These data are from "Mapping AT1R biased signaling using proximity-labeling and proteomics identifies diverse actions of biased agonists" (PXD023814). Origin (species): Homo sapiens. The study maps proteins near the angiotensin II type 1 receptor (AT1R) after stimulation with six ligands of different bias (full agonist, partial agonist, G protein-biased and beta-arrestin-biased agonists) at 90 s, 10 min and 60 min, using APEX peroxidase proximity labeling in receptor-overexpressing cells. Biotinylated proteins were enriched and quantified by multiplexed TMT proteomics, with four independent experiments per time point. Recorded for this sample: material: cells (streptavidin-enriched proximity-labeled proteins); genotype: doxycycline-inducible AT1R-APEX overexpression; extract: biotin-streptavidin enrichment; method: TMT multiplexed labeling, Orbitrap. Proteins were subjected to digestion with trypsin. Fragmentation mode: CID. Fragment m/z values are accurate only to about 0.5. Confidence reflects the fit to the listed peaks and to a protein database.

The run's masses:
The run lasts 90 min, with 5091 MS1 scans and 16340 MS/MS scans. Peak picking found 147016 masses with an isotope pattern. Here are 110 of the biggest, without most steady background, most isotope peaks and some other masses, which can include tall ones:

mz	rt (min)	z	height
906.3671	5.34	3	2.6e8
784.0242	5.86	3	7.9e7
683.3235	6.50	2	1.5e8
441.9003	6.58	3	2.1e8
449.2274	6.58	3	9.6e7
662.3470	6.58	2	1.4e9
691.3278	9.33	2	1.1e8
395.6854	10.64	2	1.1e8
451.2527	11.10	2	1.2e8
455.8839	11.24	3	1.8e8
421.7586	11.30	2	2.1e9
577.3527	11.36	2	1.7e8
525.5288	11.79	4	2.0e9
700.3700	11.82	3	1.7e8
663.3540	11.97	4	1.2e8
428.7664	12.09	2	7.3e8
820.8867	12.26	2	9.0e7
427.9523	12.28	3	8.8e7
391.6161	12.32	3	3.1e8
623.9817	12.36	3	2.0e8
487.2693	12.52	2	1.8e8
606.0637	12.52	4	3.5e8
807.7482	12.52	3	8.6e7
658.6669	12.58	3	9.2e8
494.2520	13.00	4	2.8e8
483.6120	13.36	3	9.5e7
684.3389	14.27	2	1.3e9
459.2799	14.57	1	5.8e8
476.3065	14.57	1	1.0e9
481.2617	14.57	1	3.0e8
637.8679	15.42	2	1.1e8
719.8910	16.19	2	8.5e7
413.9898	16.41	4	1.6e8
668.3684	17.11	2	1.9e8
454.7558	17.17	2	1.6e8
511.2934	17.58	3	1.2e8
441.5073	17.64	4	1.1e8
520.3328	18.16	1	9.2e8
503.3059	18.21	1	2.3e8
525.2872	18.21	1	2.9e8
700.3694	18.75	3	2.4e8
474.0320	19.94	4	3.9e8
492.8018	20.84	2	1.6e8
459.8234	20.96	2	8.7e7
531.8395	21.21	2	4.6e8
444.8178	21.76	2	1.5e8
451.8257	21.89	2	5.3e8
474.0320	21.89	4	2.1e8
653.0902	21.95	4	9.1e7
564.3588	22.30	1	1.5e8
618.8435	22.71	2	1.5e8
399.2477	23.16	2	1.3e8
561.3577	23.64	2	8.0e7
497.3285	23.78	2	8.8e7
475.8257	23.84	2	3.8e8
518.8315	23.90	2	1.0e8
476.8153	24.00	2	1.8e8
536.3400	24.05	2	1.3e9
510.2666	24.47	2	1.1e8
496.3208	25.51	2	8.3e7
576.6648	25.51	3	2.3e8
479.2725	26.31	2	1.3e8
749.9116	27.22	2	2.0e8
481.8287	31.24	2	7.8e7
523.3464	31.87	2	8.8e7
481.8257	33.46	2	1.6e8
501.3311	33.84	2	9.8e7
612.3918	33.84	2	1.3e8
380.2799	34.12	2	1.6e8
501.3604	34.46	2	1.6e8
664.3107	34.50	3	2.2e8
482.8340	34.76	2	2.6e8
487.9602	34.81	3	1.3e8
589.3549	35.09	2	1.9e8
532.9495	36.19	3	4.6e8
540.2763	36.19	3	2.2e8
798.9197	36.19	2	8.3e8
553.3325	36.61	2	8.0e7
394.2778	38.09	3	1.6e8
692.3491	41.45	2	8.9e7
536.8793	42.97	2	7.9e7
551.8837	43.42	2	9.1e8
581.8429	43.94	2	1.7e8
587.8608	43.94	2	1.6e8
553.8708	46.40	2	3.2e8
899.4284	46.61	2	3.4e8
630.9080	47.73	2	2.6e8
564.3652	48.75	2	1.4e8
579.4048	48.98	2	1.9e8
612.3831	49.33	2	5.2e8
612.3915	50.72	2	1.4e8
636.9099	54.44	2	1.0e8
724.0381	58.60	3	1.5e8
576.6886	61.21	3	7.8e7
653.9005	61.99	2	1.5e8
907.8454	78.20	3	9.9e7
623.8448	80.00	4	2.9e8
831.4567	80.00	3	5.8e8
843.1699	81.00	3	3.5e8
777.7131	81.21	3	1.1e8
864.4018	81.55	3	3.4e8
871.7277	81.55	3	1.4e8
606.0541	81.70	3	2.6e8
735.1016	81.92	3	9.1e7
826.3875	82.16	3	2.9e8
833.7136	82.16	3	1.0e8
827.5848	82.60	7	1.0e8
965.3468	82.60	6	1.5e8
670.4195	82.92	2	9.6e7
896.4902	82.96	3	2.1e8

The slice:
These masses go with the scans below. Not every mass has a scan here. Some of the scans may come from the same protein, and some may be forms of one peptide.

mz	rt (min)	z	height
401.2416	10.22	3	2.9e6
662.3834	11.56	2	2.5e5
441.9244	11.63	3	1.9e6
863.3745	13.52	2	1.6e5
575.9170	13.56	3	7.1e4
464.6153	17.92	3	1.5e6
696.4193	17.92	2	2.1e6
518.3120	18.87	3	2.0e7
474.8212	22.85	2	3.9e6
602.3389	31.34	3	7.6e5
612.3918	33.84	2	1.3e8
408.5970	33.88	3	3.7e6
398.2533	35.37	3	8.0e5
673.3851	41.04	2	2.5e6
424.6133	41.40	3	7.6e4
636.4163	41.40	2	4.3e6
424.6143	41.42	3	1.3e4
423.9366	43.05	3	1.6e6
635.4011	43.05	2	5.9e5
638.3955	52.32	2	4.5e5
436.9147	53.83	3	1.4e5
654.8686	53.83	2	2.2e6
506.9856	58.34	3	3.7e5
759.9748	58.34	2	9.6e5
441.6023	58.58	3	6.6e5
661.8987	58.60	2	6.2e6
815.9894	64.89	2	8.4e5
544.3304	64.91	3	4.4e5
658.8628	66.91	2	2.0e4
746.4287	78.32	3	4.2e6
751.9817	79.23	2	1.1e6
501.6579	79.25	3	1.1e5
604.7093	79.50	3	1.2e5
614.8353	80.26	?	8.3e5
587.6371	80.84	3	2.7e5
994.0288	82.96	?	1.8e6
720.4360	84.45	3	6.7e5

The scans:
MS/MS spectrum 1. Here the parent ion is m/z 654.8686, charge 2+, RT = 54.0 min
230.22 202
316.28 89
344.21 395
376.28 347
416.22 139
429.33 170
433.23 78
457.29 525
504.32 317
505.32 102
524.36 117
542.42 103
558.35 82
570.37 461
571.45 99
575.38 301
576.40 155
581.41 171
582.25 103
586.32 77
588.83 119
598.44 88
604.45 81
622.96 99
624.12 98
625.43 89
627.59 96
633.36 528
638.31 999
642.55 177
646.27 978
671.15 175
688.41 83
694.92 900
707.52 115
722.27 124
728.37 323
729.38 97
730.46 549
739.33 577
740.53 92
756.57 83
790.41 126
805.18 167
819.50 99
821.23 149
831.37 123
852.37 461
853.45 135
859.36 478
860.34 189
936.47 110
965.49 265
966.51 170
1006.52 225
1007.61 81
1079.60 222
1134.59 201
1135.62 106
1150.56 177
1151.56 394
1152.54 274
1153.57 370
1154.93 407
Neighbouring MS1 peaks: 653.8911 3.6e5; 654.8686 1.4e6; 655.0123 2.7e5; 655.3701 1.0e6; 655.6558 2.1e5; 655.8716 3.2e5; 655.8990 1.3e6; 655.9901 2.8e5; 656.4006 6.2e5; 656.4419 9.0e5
Best hit: (+229.16)-NLITGMFQR - confident
Fragment assignments: y5 (638.31) | y6 (739.33) | y7 (852.37) | y8 (965.49) | b1 (344.21) | b2 (457.29) | b3 (570.37) | b5 (728.37) | b6 (859.36) | b7 (1006.52) | b8 (1134.59) | y3-NH3 (433.23) | y6-NH3 (722.27) | a1 (316.28) | a2 (429.33) | a3 (542.42) | p-H2O++ (646.27) | b3 isotope (571.45) | b5 isotope (729.38) | y7 isotope (853.45) | b6 isotope (860.34) | y8 isotope (966.51) | b7 isotope (1007.61) | b8 isotope (1135.62)

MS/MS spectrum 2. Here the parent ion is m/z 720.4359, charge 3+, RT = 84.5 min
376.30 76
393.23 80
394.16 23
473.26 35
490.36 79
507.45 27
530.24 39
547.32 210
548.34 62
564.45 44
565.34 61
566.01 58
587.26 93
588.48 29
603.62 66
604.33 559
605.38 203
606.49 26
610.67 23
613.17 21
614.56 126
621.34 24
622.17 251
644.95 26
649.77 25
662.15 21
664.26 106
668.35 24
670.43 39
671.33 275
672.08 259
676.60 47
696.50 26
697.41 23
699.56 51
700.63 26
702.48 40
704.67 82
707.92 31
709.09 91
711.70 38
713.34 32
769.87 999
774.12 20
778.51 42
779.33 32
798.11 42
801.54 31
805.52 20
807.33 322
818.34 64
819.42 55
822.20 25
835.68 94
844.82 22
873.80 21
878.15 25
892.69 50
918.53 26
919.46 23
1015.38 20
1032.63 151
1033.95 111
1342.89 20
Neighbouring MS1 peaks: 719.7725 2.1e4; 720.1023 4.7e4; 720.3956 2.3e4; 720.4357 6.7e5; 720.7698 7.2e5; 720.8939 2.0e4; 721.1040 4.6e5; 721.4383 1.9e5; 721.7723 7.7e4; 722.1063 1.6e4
Best hit: no confident match

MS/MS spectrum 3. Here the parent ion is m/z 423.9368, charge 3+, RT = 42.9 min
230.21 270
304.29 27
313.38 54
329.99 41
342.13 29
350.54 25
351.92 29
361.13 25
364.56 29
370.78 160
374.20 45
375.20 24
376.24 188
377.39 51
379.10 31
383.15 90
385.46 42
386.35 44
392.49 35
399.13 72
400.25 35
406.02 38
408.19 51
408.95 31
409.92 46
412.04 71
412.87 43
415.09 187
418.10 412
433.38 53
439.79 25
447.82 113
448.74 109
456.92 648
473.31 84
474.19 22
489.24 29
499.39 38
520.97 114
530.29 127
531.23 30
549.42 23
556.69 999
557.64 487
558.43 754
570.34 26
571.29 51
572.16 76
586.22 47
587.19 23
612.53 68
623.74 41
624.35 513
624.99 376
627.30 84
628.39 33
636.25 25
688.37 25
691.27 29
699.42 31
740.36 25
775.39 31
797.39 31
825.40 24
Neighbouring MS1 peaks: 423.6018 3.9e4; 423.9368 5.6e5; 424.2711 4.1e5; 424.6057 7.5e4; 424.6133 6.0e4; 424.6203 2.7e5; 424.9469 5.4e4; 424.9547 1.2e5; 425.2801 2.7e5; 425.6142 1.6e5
Best hit: DGK(+229.16)IGPPK(+229.16) - probable
Fragment assignments: y1 (376.24) | y2 (473.31) | y3 (570.34) | y4 (627.30) | y5++ (370.78) | b3 (530.29) | b6 (797.39) | b7++ (447.82) | p-H2O+++ (418.10) | y1 isotope (377.39) | y2 isotope (474.19) | b3 isotope (531.23) | y4 isotope (628.39)

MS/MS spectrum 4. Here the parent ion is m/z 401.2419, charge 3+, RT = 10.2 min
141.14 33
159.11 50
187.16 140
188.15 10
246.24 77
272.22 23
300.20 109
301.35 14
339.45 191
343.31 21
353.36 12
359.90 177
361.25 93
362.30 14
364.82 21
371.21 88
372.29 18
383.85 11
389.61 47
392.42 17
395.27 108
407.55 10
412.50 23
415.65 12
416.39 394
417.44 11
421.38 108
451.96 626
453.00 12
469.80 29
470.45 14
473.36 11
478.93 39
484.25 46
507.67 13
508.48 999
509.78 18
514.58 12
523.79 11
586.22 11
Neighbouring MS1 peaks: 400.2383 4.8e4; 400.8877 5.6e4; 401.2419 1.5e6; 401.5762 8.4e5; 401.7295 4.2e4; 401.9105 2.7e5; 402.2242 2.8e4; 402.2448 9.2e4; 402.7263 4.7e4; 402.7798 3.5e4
Best hit: GELALK(+229.16)DAR - confident
Fragment assignments: y2 (246.24) | y3 (361.25) | y4++ (359.90) | y5++ (416.39) | y6++ (451.96) | y7++ (508.48) | y7+++ (339.45) | b2 (187.16) | b3 (300.20) | b4 (371.21) | b5 (484.25) | b6++ (421.38) | b7++ (478.93) | b6-H2O++ (412.50) | b7-H2O++ (469.80) | a2 (159.11) | a3 (272.22) | p-H2O+++ (395.27) | y3 isotope (362.30) | b4 isotope (372.29)

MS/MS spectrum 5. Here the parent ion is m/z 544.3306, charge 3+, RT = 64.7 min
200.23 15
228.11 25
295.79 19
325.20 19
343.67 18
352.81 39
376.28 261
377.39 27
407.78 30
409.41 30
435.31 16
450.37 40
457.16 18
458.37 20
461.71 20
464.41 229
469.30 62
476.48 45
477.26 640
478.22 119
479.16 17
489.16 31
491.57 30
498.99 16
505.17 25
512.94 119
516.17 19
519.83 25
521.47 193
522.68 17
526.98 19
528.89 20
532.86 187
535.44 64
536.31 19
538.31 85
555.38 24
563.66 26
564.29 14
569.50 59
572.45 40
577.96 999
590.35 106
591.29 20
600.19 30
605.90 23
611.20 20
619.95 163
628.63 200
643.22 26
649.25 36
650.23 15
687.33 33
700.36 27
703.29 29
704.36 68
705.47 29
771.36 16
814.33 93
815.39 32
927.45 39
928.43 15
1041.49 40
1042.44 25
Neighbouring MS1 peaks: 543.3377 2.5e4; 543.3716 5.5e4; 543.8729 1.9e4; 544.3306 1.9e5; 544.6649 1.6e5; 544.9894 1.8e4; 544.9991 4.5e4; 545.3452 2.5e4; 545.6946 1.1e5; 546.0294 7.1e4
Best hit: (+229.16)-INWGNLNITK(+229.16) - probable
Fragment assignments: y1 (376.28) | y2 (477.26) | y3 (590.35) | y4 (704.36) | y4++ (352.81) | y5++ (409.41) | b3 (643.22) | b4 (700.36) | b5 (814.33) | b5++ (407.78) | b6 (927.45) | b6++ (464.41) | b7 (1041.49) | b7++ (521.47) | b8++ (577.96) | b9++ (628.63) | y4-NH3 (687.33) | p-H2O+++ (538.31) | y1 isotope (377.39) | y2 isotope (478.22) | y3 isotope (591.29) | y4 isotope (705.47) | b5 isotope (815.39) | b6 isotope (928.43) | b7 isotope (1042.44)

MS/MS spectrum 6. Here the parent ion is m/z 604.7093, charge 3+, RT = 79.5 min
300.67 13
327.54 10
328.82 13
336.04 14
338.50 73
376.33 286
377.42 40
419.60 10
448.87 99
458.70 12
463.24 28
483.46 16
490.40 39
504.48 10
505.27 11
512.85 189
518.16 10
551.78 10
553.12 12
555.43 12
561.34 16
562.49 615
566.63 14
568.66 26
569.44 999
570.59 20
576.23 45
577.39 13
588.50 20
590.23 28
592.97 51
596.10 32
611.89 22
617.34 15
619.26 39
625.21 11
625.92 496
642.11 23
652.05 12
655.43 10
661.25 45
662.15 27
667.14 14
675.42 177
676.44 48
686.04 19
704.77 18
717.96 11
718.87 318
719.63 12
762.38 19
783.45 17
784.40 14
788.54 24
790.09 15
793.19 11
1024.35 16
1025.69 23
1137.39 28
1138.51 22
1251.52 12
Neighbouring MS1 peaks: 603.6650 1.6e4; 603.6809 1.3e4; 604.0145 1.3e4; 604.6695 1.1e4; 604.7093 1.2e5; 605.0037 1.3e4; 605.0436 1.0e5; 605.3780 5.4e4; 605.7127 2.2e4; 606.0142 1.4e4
Best hit: (+229.16)-PTVQQLQILWK(+229.16) - confident
Fragment assignments: y1 (376.33) | y2 (562.49) | y3 (675.42) | y4 (788.54) | b6++ (448.87) | b7++ (512.85) | b8++ (569.44) | b9++ (625.92) | b10++ (718.87) | y1 isotope (377.42) | y3 isotope (676.44)

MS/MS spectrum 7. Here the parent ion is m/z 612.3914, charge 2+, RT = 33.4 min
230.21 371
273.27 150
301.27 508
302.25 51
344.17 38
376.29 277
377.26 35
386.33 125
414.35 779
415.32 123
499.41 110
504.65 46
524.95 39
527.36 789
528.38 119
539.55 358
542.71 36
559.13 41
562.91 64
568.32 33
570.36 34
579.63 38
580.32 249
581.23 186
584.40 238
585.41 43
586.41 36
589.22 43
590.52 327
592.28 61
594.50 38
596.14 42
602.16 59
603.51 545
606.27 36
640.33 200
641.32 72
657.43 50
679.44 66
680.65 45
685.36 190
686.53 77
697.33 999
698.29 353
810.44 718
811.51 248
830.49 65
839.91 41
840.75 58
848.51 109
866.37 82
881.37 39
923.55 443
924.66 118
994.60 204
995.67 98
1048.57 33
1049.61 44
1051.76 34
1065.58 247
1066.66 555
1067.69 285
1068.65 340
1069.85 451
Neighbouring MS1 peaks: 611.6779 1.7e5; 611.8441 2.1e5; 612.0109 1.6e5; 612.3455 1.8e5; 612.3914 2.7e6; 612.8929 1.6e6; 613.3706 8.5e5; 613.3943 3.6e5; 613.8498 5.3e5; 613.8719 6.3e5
Best hit: (+229.16)-ALLGTYK(+229.16) - confident
Fragment assignments: y1 (376.29) | y3 (640.33) | y4 (697.33) | y5 (810.44) | y6 (923.55) | b1 (301.27) | b2 (414.35) | b3 (527.36) | b4 (584.40) | b5 (685.36) | b6 (848.51) | y4-H2O (679.44) | b6-H2O (830.49) | a1 (273.27) | a2 (386.33) | a3 (499.41) | a5 (657.43) | p-H2O++ (603.51) | y1 isotope (377.26) | b2 isotope (415.32) | b3 isotope (528.38) | b4 isotope (585.41) | y3 isotope (641.32) | b5 isotope (686.53) | y4 isotope (698.29) | y5 isotope (811.51) | y6 isotope (924.66)

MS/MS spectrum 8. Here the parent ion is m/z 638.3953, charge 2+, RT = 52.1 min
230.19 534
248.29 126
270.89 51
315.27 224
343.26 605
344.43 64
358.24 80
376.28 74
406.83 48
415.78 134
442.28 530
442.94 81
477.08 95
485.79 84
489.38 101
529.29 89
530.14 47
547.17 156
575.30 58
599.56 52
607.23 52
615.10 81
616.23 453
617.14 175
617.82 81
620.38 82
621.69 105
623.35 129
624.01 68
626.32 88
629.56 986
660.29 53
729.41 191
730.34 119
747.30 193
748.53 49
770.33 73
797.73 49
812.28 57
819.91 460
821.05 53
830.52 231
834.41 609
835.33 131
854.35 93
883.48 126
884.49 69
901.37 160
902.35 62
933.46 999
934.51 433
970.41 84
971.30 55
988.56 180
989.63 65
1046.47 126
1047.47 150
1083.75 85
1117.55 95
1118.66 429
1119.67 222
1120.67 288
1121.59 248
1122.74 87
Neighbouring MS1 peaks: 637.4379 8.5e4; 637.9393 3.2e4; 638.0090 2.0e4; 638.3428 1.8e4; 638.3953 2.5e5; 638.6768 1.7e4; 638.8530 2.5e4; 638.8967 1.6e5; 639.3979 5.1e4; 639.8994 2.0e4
Best hit: (+229.16)-IVSSITASLR - confident
Fragment assignments: y5 (547.17) | y6 (660.29) | y7 (747.30) | y8 (834.41) | y9 (933.46) | b1 (343.26) | b2 (442.28) | b3 (529.29) | b4 (616.23) | b5 (729.41) | b6 (830.52) | b7 (901.37) | b8 (988.56) | y3-NH3 (358.24) | b6-H2O (812.28) | b7-H2O (883.48) | b8-H2O (970.41) | b9-H2O (1083.75) | a1 (315.27) | p-H2O++ (629.56) | b4 isotope (617.14) | y8 isotope (835.33) | b7-H2O isotope (884.49) | b7 isotope (902.35) | y9 isotope (934.51) | b8-H2O isotope (971.30) | b8 isotope (989.63)

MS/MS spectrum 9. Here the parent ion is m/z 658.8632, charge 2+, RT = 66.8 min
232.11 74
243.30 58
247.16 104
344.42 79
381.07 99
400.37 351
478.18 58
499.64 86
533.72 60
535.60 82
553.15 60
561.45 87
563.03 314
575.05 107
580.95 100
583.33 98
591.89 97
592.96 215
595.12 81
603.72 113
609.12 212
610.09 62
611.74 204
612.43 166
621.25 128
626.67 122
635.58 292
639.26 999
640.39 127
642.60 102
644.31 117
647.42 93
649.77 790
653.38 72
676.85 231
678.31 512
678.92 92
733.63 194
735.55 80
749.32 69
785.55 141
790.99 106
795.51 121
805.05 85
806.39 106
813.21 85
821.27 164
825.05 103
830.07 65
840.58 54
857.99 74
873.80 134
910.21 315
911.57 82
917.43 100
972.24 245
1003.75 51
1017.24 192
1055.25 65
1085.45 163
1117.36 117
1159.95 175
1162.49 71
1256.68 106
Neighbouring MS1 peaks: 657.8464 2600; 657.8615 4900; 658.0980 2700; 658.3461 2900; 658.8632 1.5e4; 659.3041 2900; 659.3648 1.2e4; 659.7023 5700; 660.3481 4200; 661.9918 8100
Best hit: (+229.16)-AVYDFFIGR - probable
Fragment assignments: y2 (232.11) | y5 (639.26) | y7 (917.43) | b2 (400.37) | b3 (563.03) | b4 (678.31) | b6 (972.24) | b7 (1085.45) | p-H2O++ (649.77) | y5 isotope (640.39)

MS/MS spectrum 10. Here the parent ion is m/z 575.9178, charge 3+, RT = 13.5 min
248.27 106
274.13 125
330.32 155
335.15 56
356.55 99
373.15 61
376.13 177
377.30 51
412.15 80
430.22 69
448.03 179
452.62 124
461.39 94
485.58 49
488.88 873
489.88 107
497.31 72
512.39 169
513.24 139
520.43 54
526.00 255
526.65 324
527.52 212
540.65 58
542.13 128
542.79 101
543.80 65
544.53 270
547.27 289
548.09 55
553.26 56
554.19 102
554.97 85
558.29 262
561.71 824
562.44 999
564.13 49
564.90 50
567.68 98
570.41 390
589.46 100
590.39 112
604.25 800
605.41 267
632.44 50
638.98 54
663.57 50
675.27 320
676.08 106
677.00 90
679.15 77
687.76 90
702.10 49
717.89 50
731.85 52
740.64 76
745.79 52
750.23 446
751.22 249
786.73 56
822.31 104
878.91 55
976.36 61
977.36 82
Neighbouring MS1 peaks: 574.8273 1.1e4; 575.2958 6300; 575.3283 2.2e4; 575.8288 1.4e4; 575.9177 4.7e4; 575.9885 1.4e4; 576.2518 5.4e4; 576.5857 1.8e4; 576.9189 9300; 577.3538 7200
Best hit: (+229.16)-C(+57.02)EC(+57.02)APGFAGPDC(+57.02)R - confident
Fragment assignments: y2 (335.15) | y4 (547.27) | y4++ (274.13) | y5 (604.25) | y6 (675.27) | y7 (822.31) | y9 (976.36) | y9++ (488.88) | b3 (679.15) | b4 (750.23) | b6++ (452.62) | b7++ (526.65) | b8++ (561.71) | b9++ (590.39) | b10++ (638.98) | y4 isotope (548.09) | y5 isotope (605.41) | y6 isotope (676.08) | b4 isotope (751.22)

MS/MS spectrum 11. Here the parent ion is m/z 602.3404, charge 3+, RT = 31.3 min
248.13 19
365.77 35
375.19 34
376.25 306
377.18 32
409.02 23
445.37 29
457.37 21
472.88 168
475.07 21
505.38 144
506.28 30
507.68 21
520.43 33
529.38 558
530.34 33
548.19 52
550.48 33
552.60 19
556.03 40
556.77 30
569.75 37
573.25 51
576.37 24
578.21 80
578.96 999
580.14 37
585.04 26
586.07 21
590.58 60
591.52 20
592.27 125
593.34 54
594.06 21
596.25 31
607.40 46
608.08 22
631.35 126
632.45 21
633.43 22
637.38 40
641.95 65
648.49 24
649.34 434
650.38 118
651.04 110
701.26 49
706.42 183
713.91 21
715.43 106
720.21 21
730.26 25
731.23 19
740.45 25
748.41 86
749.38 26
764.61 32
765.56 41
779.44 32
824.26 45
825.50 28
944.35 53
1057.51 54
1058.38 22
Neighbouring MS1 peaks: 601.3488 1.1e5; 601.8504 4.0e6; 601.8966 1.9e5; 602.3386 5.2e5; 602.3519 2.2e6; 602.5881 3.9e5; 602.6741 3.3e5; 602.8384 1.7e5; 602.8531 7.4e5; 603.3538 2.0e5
Best hit: (+229.16)-ETIQDQLVGSEK(+229.16) - confident
Fragment assignments: y1 (376.25) | y2 (505.38) | y3 (592.27) | y4 (649.34) | y5 (748.41) | b3 (573.25) | b4 (701.26) | b6 (944.35) | b6++ (472.88) | b7 (1057.51) | b7++ (529.38) | b8++ (578.96) | b10++ (651.04) | b11++ (715.43) | y4-H2O (631.35) | b11-H2O++ (706.42) | y1 isotope (377.18) | y2 isotope (506.28) | y3 isotope (593.34) | y4-H2O isotope (632.45) | y4 isotope (650.38) | y5 isotope (749.38) | b7 isotope (1058.38)

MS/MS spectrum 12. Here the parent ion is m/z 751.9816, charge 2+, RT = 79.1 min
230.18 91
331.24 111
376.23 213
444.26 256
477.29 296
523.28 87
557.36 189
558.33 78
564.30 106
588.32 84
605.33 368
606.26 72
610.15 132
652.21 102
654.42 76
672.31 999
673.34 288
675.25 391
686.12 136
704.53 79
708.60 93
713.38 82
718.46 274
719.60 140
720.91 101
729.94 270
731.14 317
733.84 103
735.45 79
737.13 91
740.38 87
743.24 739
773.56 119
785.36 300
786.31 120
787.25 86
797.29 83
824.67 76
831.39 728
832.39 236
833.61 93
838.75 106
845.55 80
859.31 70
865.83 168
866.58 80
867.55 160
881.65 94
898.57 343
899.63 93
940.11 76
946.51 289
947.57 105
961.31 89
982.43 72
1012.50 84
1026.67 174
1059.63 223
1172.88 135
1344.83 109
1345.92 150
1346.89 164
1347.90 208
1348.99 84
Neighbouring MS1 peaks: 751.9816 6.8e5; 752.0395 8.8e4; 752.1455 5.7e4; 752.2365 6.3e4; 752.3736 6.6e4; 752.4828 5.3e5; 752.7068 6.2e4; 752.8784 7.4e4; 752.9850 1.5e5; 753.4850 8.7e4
Best hit: (+229.16)-TLLDLIQTK(+229.16) - confident
Fragment assignments: y1 (376.23) | y2 (477.29) | y3 (605.33) | y4 (718.46) | y5 (831.39) | y6 (946.51) | y7 (1059.63) | b1 (331.24) | b2 (444.26) | b3 (557.36) | b4 (672.31) | b5 (785.36) | b6 (898.57) | b7 (1026.67) | y3-NH3 (588.32) | b4-H2O (654.42) | p-H2O++ (743.24) | b3 isotope (558.33) | y3 isotope (606.26) | b4 isotope (673.34) | y4 isotope (719.60) | b5 isotope (786.31) | y5 isotope (832.39) | b6 isotope (899.63) | y6 isotope (947.57)

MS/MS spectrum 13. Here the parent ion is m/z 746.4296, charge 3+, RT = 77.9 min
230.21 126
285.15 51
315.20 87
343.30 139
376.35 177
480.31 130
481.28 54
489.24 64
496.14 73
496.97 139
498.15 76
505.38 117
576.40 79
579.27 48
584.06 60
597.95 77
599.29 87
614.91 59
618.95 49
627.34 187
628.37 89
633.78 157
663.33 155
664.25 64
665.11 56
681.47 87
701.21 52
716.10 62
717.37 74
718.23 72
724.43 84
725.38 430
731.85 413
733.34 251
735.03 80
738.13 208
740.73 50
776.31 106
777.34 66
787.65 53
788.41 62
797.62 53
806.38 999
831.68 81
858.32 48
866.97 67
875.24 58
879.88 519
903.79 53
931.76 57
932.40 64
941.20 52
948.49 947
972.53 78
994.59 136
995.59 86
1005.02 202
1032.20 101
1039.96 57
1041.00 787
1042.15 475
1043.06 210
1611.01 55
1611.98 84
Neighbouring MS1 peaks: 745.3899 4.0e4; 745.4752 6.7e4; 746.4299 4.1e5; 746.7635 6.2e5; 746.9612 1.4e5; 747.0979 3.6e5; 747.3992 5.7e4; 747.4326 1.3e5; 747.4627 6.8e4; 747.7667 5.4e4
Best hit: no reliable match

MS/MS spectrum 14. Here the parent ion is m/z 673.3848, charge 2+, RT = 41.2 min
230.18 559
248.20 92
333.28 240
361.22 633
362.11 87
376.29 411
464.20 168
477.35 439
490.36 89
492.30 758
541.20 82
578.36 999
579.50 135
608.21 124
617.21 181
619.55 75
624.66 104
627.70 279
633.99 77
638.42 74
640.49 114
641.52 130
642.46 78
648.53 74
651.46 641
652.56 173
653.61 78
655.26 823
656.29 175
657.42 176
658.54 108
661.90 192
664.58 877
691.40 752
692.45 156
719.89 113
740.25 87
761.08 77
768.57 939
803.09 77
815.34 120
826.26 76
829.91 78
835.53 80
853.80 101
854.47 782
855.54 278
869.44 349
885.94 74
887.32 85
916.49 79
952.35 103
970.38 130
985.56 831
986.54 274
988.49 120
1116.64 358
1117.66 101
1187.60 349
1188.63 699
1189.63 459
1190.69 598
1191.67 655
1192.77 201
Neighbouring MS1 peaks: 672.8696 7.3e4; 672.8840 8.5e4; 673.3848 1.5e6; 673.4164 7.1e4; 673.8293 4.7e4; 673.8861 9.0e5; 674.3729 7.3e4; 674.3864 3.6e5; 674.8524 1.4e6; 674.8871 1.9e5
Best hit: (+229.16)-MMYLTTK(+229.16) - confident
Fragment assignments: y1 (376.29) | y2 (477.35) | y3 (578.36) | y4 (691.40) | y5 (854.47) | y6 (985.56) | b1 (361.22) | b2 (492.30) | b3 (655.26) | b5 (869.44) | b6 (970.38) | a1 (333.28) | a2 (464.20) | p-H2O++ (664.58) | b1 isotope (362.11) | y3 isotope (579.50) | b3 isotope (656.29) | y4 isotope (692.45) | y5 isotope (855.54) | y6 isotope (986.54)

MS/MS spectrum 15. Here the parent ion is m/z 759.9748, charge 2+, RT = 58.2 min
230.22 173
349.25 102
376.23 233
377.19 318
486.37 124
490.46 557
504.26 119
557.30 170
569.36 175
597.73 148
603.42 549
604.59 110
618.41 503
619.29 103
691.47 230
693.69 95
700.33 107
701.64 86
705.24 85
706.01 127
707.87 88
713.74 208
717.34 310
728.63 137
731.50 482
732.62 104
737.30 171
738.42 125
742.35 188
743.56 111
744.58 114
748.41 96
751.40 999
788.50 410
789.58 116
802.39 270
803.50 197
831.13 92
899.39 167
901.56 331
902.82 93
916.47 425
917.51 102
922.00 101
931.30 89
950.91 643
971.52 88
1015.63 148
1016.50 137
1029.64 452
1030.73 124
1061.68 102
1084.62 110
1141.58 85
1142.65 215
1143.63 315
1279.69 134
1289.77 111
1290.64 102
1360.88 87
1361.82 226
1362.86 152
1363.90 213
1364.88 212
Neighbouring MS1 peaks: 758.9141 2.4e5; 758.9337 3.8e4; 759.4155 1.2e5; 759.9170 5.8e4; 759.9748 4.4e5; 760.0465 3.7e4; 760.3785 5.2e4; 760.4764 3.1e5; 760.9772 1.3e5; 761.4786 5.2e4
Best hit: (+229.16)-FLLQAVNQK(+229.16) - confident
Fragment assignments: y1 (376.23) | y2 (504.26) | y3 (618.41) | y4 (717.34) | y5 (788.50) | y6 (916.47) | y7 (1029.64) | y8 (1142.65) | b1 (377.19) | b2 (490.46) | b3 (603.42) | b4 (731.50) | b5 (802.39) | b6 (901.56) | b7 (1015.63) | b8 (1143.63) | y2-H2O (486.37) | a1 (349.25) | p-H2O++ (751.40) | b3 isotope (604.59) | y3 isotope (619.29) | b4 isotope (732.62) | y5 isotope (789.58) | y6 isotope (917.51) | y7 isotope (1030.73)

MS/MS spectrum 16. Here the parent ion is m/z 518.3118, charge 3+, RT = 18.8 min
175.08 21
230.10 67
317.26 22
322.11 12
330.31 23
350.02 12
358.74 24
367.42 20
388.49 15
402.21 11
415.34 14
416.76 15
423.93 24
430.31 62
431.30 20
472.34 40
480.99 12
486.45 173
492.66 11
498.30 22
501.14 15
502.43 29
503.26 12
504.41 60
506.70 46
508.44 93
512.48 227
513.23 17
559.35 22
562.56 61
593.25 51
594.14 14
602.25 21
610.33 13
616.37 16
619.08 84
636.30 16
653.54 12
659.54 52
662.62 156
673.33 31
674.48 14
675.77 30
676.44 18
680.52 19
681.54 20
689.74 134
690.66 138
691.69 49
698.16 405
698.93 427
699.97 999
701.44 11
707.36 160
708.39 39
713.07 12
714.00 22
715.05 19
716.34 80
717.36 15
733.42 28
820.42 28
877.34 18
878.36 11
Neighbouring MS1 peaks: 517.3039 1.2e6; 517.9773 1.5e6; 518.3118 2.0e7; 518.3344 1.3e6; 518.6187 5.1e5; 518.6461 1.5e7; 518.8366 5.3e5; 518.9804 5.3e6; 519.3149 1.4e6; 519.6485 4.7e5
Best hit: (+229.16)-SLYNLGGSK(+229.16)R - confident
Fragment assignments: y1 (175.08) | y5 (733.42) | y6++ (423.93) | y8++ (562.56) | y9++ (619.08) | b1 (317.26) | b3 (593.25) | b4 (707.36) | b5 (820.42) | b9++ (689.74) | y3-NH3 (602.25) | y5-NH3 (716.34) | p-H2O+++ (512.48) | b3 isotope (594.14) | b4 isotope (708.39) | y5-NH3 isotope (717.36)

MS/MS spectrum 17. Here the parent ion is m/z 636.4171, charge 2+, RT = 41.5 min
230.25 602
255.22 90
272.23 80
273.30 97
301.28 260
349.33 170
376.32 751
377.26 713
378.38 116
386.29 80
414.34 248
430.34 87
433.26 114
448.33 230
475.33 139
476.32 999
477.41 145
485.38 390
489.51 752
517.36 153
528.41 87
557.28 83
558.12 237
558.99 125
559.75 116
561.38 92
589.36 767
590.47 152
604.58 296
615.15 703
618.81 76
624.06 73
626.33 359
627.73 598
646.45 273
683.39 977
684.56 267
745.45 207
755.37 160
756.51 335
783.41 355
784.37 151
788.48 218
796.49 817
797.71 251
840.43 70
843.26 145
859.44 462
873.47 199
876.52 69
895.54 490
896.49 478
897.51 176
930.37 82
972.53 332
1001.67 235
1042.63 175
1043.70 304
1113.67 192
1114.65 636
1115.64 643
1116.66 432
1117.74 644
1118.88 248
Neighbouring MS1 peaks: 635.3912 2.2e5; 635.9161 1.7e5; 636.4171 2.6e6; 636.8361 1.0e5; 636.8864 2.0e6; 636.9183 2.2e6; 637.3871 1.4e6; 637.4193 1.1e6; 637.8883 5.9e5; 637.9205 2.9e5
Best hit: (+229.16)-FVIGHLK(+229.16) - confident
Fragment assignments: y1 (376.32) | y2 (489.51) | y3 (626.33) | y4 (683.39) | y5 (796.49) | y6 (895.54) | b2 (476.32) | b3 (589.36) | b4 (646.45) | b5 (783.41) | a1 (349.33) | a2 (448.33) | a3 (561.38) | p-H2O++ (627.73) | b2 isotope (477.41) | b3 isotope (590.47) | y4 isotope (684.56) | b5 isotope (784.37)

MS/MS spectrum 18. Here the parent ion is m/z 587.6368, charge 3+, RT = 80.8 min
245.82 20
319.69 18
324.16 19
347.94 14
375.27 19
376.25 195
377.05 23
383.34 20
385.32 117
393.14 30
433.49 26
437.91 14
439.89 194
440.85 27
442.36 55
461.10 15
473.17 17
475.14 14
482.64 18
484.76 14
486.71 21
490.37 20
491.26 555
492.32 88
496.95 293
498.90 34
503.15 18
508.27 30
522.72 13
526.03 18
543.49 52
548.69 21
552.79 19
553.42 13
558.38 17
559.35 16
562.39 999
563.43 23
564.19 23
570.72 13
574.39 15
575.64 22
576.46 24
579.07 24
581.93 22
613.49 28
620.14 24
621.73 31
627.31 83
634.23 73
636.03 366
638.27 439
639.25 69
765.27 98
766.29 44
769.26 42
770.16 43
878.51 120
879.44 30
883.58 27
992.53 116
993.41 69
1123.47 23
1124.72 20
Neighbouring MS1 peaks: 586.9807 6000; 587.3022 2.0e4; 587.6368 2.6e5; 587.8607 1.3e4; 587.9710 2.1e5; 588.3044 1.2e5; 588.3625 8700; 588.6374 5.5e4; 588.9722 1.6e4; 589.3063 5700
Best hit: (+229.16)-C(+57.02)LMMINMFDK(+229.16) - confident
Fragment assignments: y1 (376.25) | y2 (491.26) | y3 (638.27) | y4 (769.26) | y4++ (385.32) | y5++ (442.36) | y6++ (498.90) | y7++ (564.19) | b3 (634.23) | b4 (765.27) | b5 (878.51) | b5++ (439.89) | b6 (992.53) | b6++ (496.95) | b7 (1123.47) | b7++ (562.39) | b8++ (636.03) | y1 isotope (377.05) | y2 isotope (492.32) | y3 isotope (639.25) | b4 isotope (766.29) | b5 isotope (879.44) | b6 isotope (993.41)

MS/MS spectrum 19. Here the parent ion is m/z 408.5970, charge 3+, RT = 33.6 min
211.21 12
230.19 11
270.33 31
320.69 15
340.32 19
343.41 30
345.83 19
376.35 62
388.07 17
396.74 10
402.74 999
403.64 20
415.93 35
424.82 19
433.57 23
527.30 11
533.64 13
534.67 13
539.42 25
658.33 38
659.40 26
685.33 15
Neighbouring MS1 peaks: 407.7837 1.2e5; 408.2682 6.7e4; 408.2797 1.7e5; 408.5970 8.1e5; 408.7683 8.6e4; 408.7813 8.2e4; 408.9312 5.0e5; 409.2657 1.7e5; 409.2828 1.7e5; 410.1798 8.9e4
Best hit: (+229.16)-ALLGTYK(+229.16) - probable
Fragment assignments: y1 (376.35) | y2 (539.42) | y2++ (270.33) | b5++ (343.41) | b6-H2O++ (415.93) | p-H2O+++ (402.74)

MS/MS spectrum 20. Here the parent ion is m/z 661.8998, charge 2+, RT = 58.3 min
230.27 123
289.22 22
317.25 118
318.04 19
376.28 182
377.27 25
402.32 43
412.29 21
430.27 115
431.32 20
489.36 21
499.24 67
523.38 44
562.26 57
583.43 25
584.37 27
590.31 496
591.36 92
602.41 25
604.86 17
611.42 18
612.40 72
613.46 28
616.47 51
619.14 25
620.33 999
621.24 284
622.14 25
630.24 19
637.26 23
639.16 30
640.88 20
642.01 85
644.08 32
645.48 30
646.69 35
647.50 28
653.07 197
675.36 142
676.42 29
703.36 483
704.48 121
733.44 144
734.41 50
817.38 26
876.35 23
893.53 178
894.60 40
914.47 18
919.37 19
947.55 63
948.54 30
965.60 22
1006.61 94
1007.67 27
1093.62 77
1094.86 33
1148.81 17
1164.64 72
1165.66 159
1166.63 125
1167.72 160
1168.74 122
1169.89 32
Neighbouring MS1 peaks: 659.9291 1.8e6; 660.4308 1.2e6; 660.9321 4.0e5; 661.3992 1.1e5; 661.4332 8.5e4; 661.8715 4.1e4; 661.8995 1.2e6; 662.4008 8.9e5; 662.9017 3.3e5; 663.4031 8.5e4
Best hit: (+229.16)-SLC(+57.02)IPFK(+229.16) - confident
Fragment assignments: y1 (376.28) | y2 (523.38) | y3 (620.33) | y4 (733.44) | y5 (893.53) | y6 (1006.61) | b1 (317.25) | b2 (430.27) | b3 (590.31) | b4 (703.36) | b6 (947.55) | y3-H2O (602.41) | b2-H2O (412.29) | a1 (289.22) | a2 (402.32) | a3 (562.26) | a4 (675.36) | p-H2O++ (653.07) | y1 isotope (377.27) | b2 isotope (431.32) | b3 isotope (591.36) | y3 isotope (621.24) | b4 isotope (704.48) | y4 isotope (734.41) | y5 isotope (894.60) | b6 isotope (948.54) | y6 isotope (1007.67)

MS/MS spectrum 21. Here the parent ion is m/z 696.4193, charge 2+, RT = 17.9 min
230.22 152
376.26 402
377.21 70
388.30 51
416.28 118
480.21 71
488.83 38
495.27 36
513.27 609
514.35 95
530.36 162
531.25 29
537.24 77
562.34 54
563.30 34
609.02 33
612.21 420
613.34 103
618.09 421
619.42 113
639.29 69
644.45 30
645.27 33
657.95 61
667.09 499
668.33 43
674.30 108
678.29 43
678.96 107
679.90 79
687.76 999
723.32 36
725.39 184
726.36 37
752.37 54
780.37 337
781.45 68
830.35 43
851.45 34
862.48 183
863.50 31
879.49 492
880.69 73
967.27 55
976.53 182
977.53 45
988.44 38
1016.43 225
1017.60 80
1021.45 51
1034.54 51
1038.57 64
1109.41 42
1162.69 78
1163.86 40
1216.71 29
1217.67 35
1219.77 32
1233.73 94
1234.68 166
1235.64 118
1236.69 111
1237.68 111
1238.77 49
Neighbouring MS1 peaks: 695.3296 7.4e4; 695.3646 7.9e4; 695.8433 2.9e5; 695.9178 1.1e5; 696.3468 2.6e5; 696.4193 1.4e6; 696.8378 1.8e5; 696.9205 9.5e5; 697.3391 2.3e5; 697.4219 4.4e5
Best hit: (+229.16)-WNHLVHK(+229.16) - confident
Fragment assignments: y1 (376.26) | y2 (513.27) | y3 (612.21) | y4 (725.39) | y5 (862.48) | y6 (976.53) | y6++ (488.83) | b1 (416.28) | b2 (530.36) | b4 (780.37) | b5 (879.49) | b6 (1016.43) | y2-H2O (495.27) | a1 (388.30) | a3 (639.29) | a4 (752.37) | a5 (851.45) | p-H2O++ (687.76) | y1 isotope (377.21) | y2 isotope (514.35) | b2 isotope (531.25) | y3 isotope (613.34) | y4 isotope (726.36) | b4 isotope (781.45) | y5 isotope (863.50) | b5 isotope (880.69) | y6 isotope (977.53) | b6 isotope (1017.60)

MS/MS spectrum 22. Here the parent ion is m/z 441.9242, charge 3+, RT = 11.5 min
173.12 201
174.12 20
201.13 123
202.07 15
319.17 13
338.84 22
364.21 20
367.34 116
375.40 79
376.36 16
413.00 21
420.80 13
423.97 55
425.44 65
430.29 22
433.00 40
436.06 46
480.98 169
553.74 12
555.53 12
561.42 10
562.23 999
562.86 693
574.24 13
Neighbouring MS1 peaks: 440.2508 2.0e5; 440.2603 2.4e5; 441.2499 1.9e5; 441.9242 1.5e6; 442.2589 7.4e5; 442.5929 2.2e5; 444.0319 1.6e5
Best hit: SLYNLGGSK(+229.16)R - confident
Fragment assignments: y4++ (338.84) | y5++ (367.34) | y6++ (423.97) | y7++ (480.98) | y8++ (562.23) | y8+++ (375.40) | y9+++ (413.00) | b2 (201.13) | a2 (173.12) | p-H2O+++ (436.06)

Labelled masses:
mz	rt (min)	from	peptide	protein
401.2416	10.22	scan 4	GELALK(+229.16)DAR	KRT5 (or a close relative), a contaminant
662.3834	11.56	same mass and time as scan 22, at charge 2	SLYNLGGSK(+229.16)R	KRT5 (or a close relative), a contaminant
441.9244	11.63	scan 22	SLYNLGGSK(+229.16)R	KRT5 (or a close relative), a contaminant
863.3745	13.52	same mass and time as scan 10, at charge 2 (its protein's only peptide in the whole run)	(+229.16)-C(+57.02)EC(+57.02)APGFAGPDC(+57.02)R	JAG1 (or a close relative) (rests on one peptide)
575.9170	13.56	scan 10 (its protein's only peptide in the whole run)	(+229.16)-C(+57.02)EC(+57.02)APGFAGPDC(+57.02)R	JAG1 (or a close relative) (rests on one peptide)
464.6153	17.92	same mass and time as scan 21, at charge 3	(+229.16)-WNHLVHK(+229.16)	FADS2
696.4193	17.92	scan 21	(+229.16)-WNHLVHK(+229.16)	FADS2
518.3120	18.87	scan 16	(+229.16)-SLYNLGGSK(+229.16)R	KRT5 (or a close relative), a contaminant
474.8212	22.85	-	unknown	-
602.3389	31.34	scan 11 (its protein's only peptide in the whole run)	(+229.16)-ETIQDQLVGSEK(+229.16)	TNFRSF10D (rests on one peptide)
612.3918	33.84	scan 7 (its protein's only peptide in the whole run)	(+229.16)-ALLGTYK(+229.16)	LITAF (rests on one peptide)
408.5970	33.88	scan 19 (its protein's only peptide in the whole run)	(+229.16)-ALLGTYK(+229.16)	LITAF (rests on one peptide)
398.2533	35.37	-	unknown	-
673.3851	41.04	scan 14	(+229.16)-MMYLTTK(+229.16)	MPP2
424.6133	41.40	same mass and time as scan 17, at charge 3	(+229.16)-FVIGHLK(+229.16)	FADS2 (or a close relative)
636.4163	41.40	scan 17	(+229.16)-FVIGHLK(+229.16)	FADS2 (or a close relative)
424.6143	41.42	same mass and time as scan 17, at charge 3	(+229.16)-FVIGHLK(+229.16)	FADS2 (or a close relative)
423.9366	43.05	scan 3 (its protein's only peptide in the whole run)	DGK(+229.16)IGPPK(+229.16)	IFNGR1 (rests on one peptide)
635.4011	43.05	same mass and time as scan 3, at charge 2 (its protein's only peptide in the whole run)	DGK(+229.16)IGPPK(+229.16)	IFNGR1 (rests on one peptide)
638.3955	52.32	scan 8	(+229.16)-IVSSITASLR	TUBA1B (or a close relative)
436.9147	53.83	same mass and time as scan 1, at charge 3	(+229.16)-NLITGMFQR	EEF1G
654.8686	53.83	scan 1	(+229.16)-NLITGMFQR	EEF1G
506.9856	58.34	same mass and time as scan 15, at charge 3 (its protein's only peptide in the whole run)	(+229.16)-FLLQAVNQK(+229.16)	UPF3B (rests on one peptide)
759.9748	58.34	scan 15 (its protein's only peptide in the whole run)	(+229.16)-FLLQAVNQK(+229.16)	UPF3B (rests on one peptide)
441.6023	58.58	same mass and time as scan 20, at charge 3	(+229.16)-SLC(+57.02)IPFK(+229.16)	EPRS1
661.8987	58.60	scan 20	(+229.16)-SLC(+57.02)IPFK(+229.16)	EPRS1
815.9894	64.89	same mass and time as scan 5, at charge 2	(+229.16)-INWGNLNITK(+229.16)	EPRS1
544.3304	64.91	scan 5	(+229.16)-INWGNLNITK(+229.16)	EPRS1
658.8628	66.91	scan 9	(+229.16)-AVYDFFIGR	LBR
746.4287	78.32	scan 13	unknown	-
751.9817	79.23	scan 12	(+229.16)-TLLDLIQTK(+229.16)	AP2B1 (or a close relative)
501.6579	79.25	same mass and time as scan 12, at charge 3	(+229.16)-TLLDLIQTK(+229.16)	AP2B1 (or a close relative)
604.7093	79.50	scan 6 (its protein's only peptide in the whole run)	(+229.16)-PTVQQLQILWK(+229.16)	PLAA (rests on one peptide)
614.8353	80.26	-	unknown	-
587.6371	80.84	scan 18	(+229.16)-C(+57.02)LMMINMFDK(+229.16)	PEF1
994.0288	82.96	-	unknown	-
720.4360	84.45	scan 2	unknown	-

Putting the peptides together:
- Scans 4, 16 and 22: 2 peptides of Keratin, type II cytoskeletal 5 (KRT5, P13647), a common contaminant. These scans cover residues 64-73 and 421-429 of its 590 residues. 1 of the peptides could also come from a close relative.
- Scans 5 and 20: 2 peptides of Bifunctional glutamate/proline--tRNA ligase (EPRS1, P07814). These scans cover residues 569-578 and 1478-1484 of its 1512 residues.
- Scans 17 and 21: 2 peptides of Acyl-CoA 6-desaturase (FADS2, O95864). These scans cover residues 193-206 of its 444 residues. 1 of the peptides could also come from a close relative.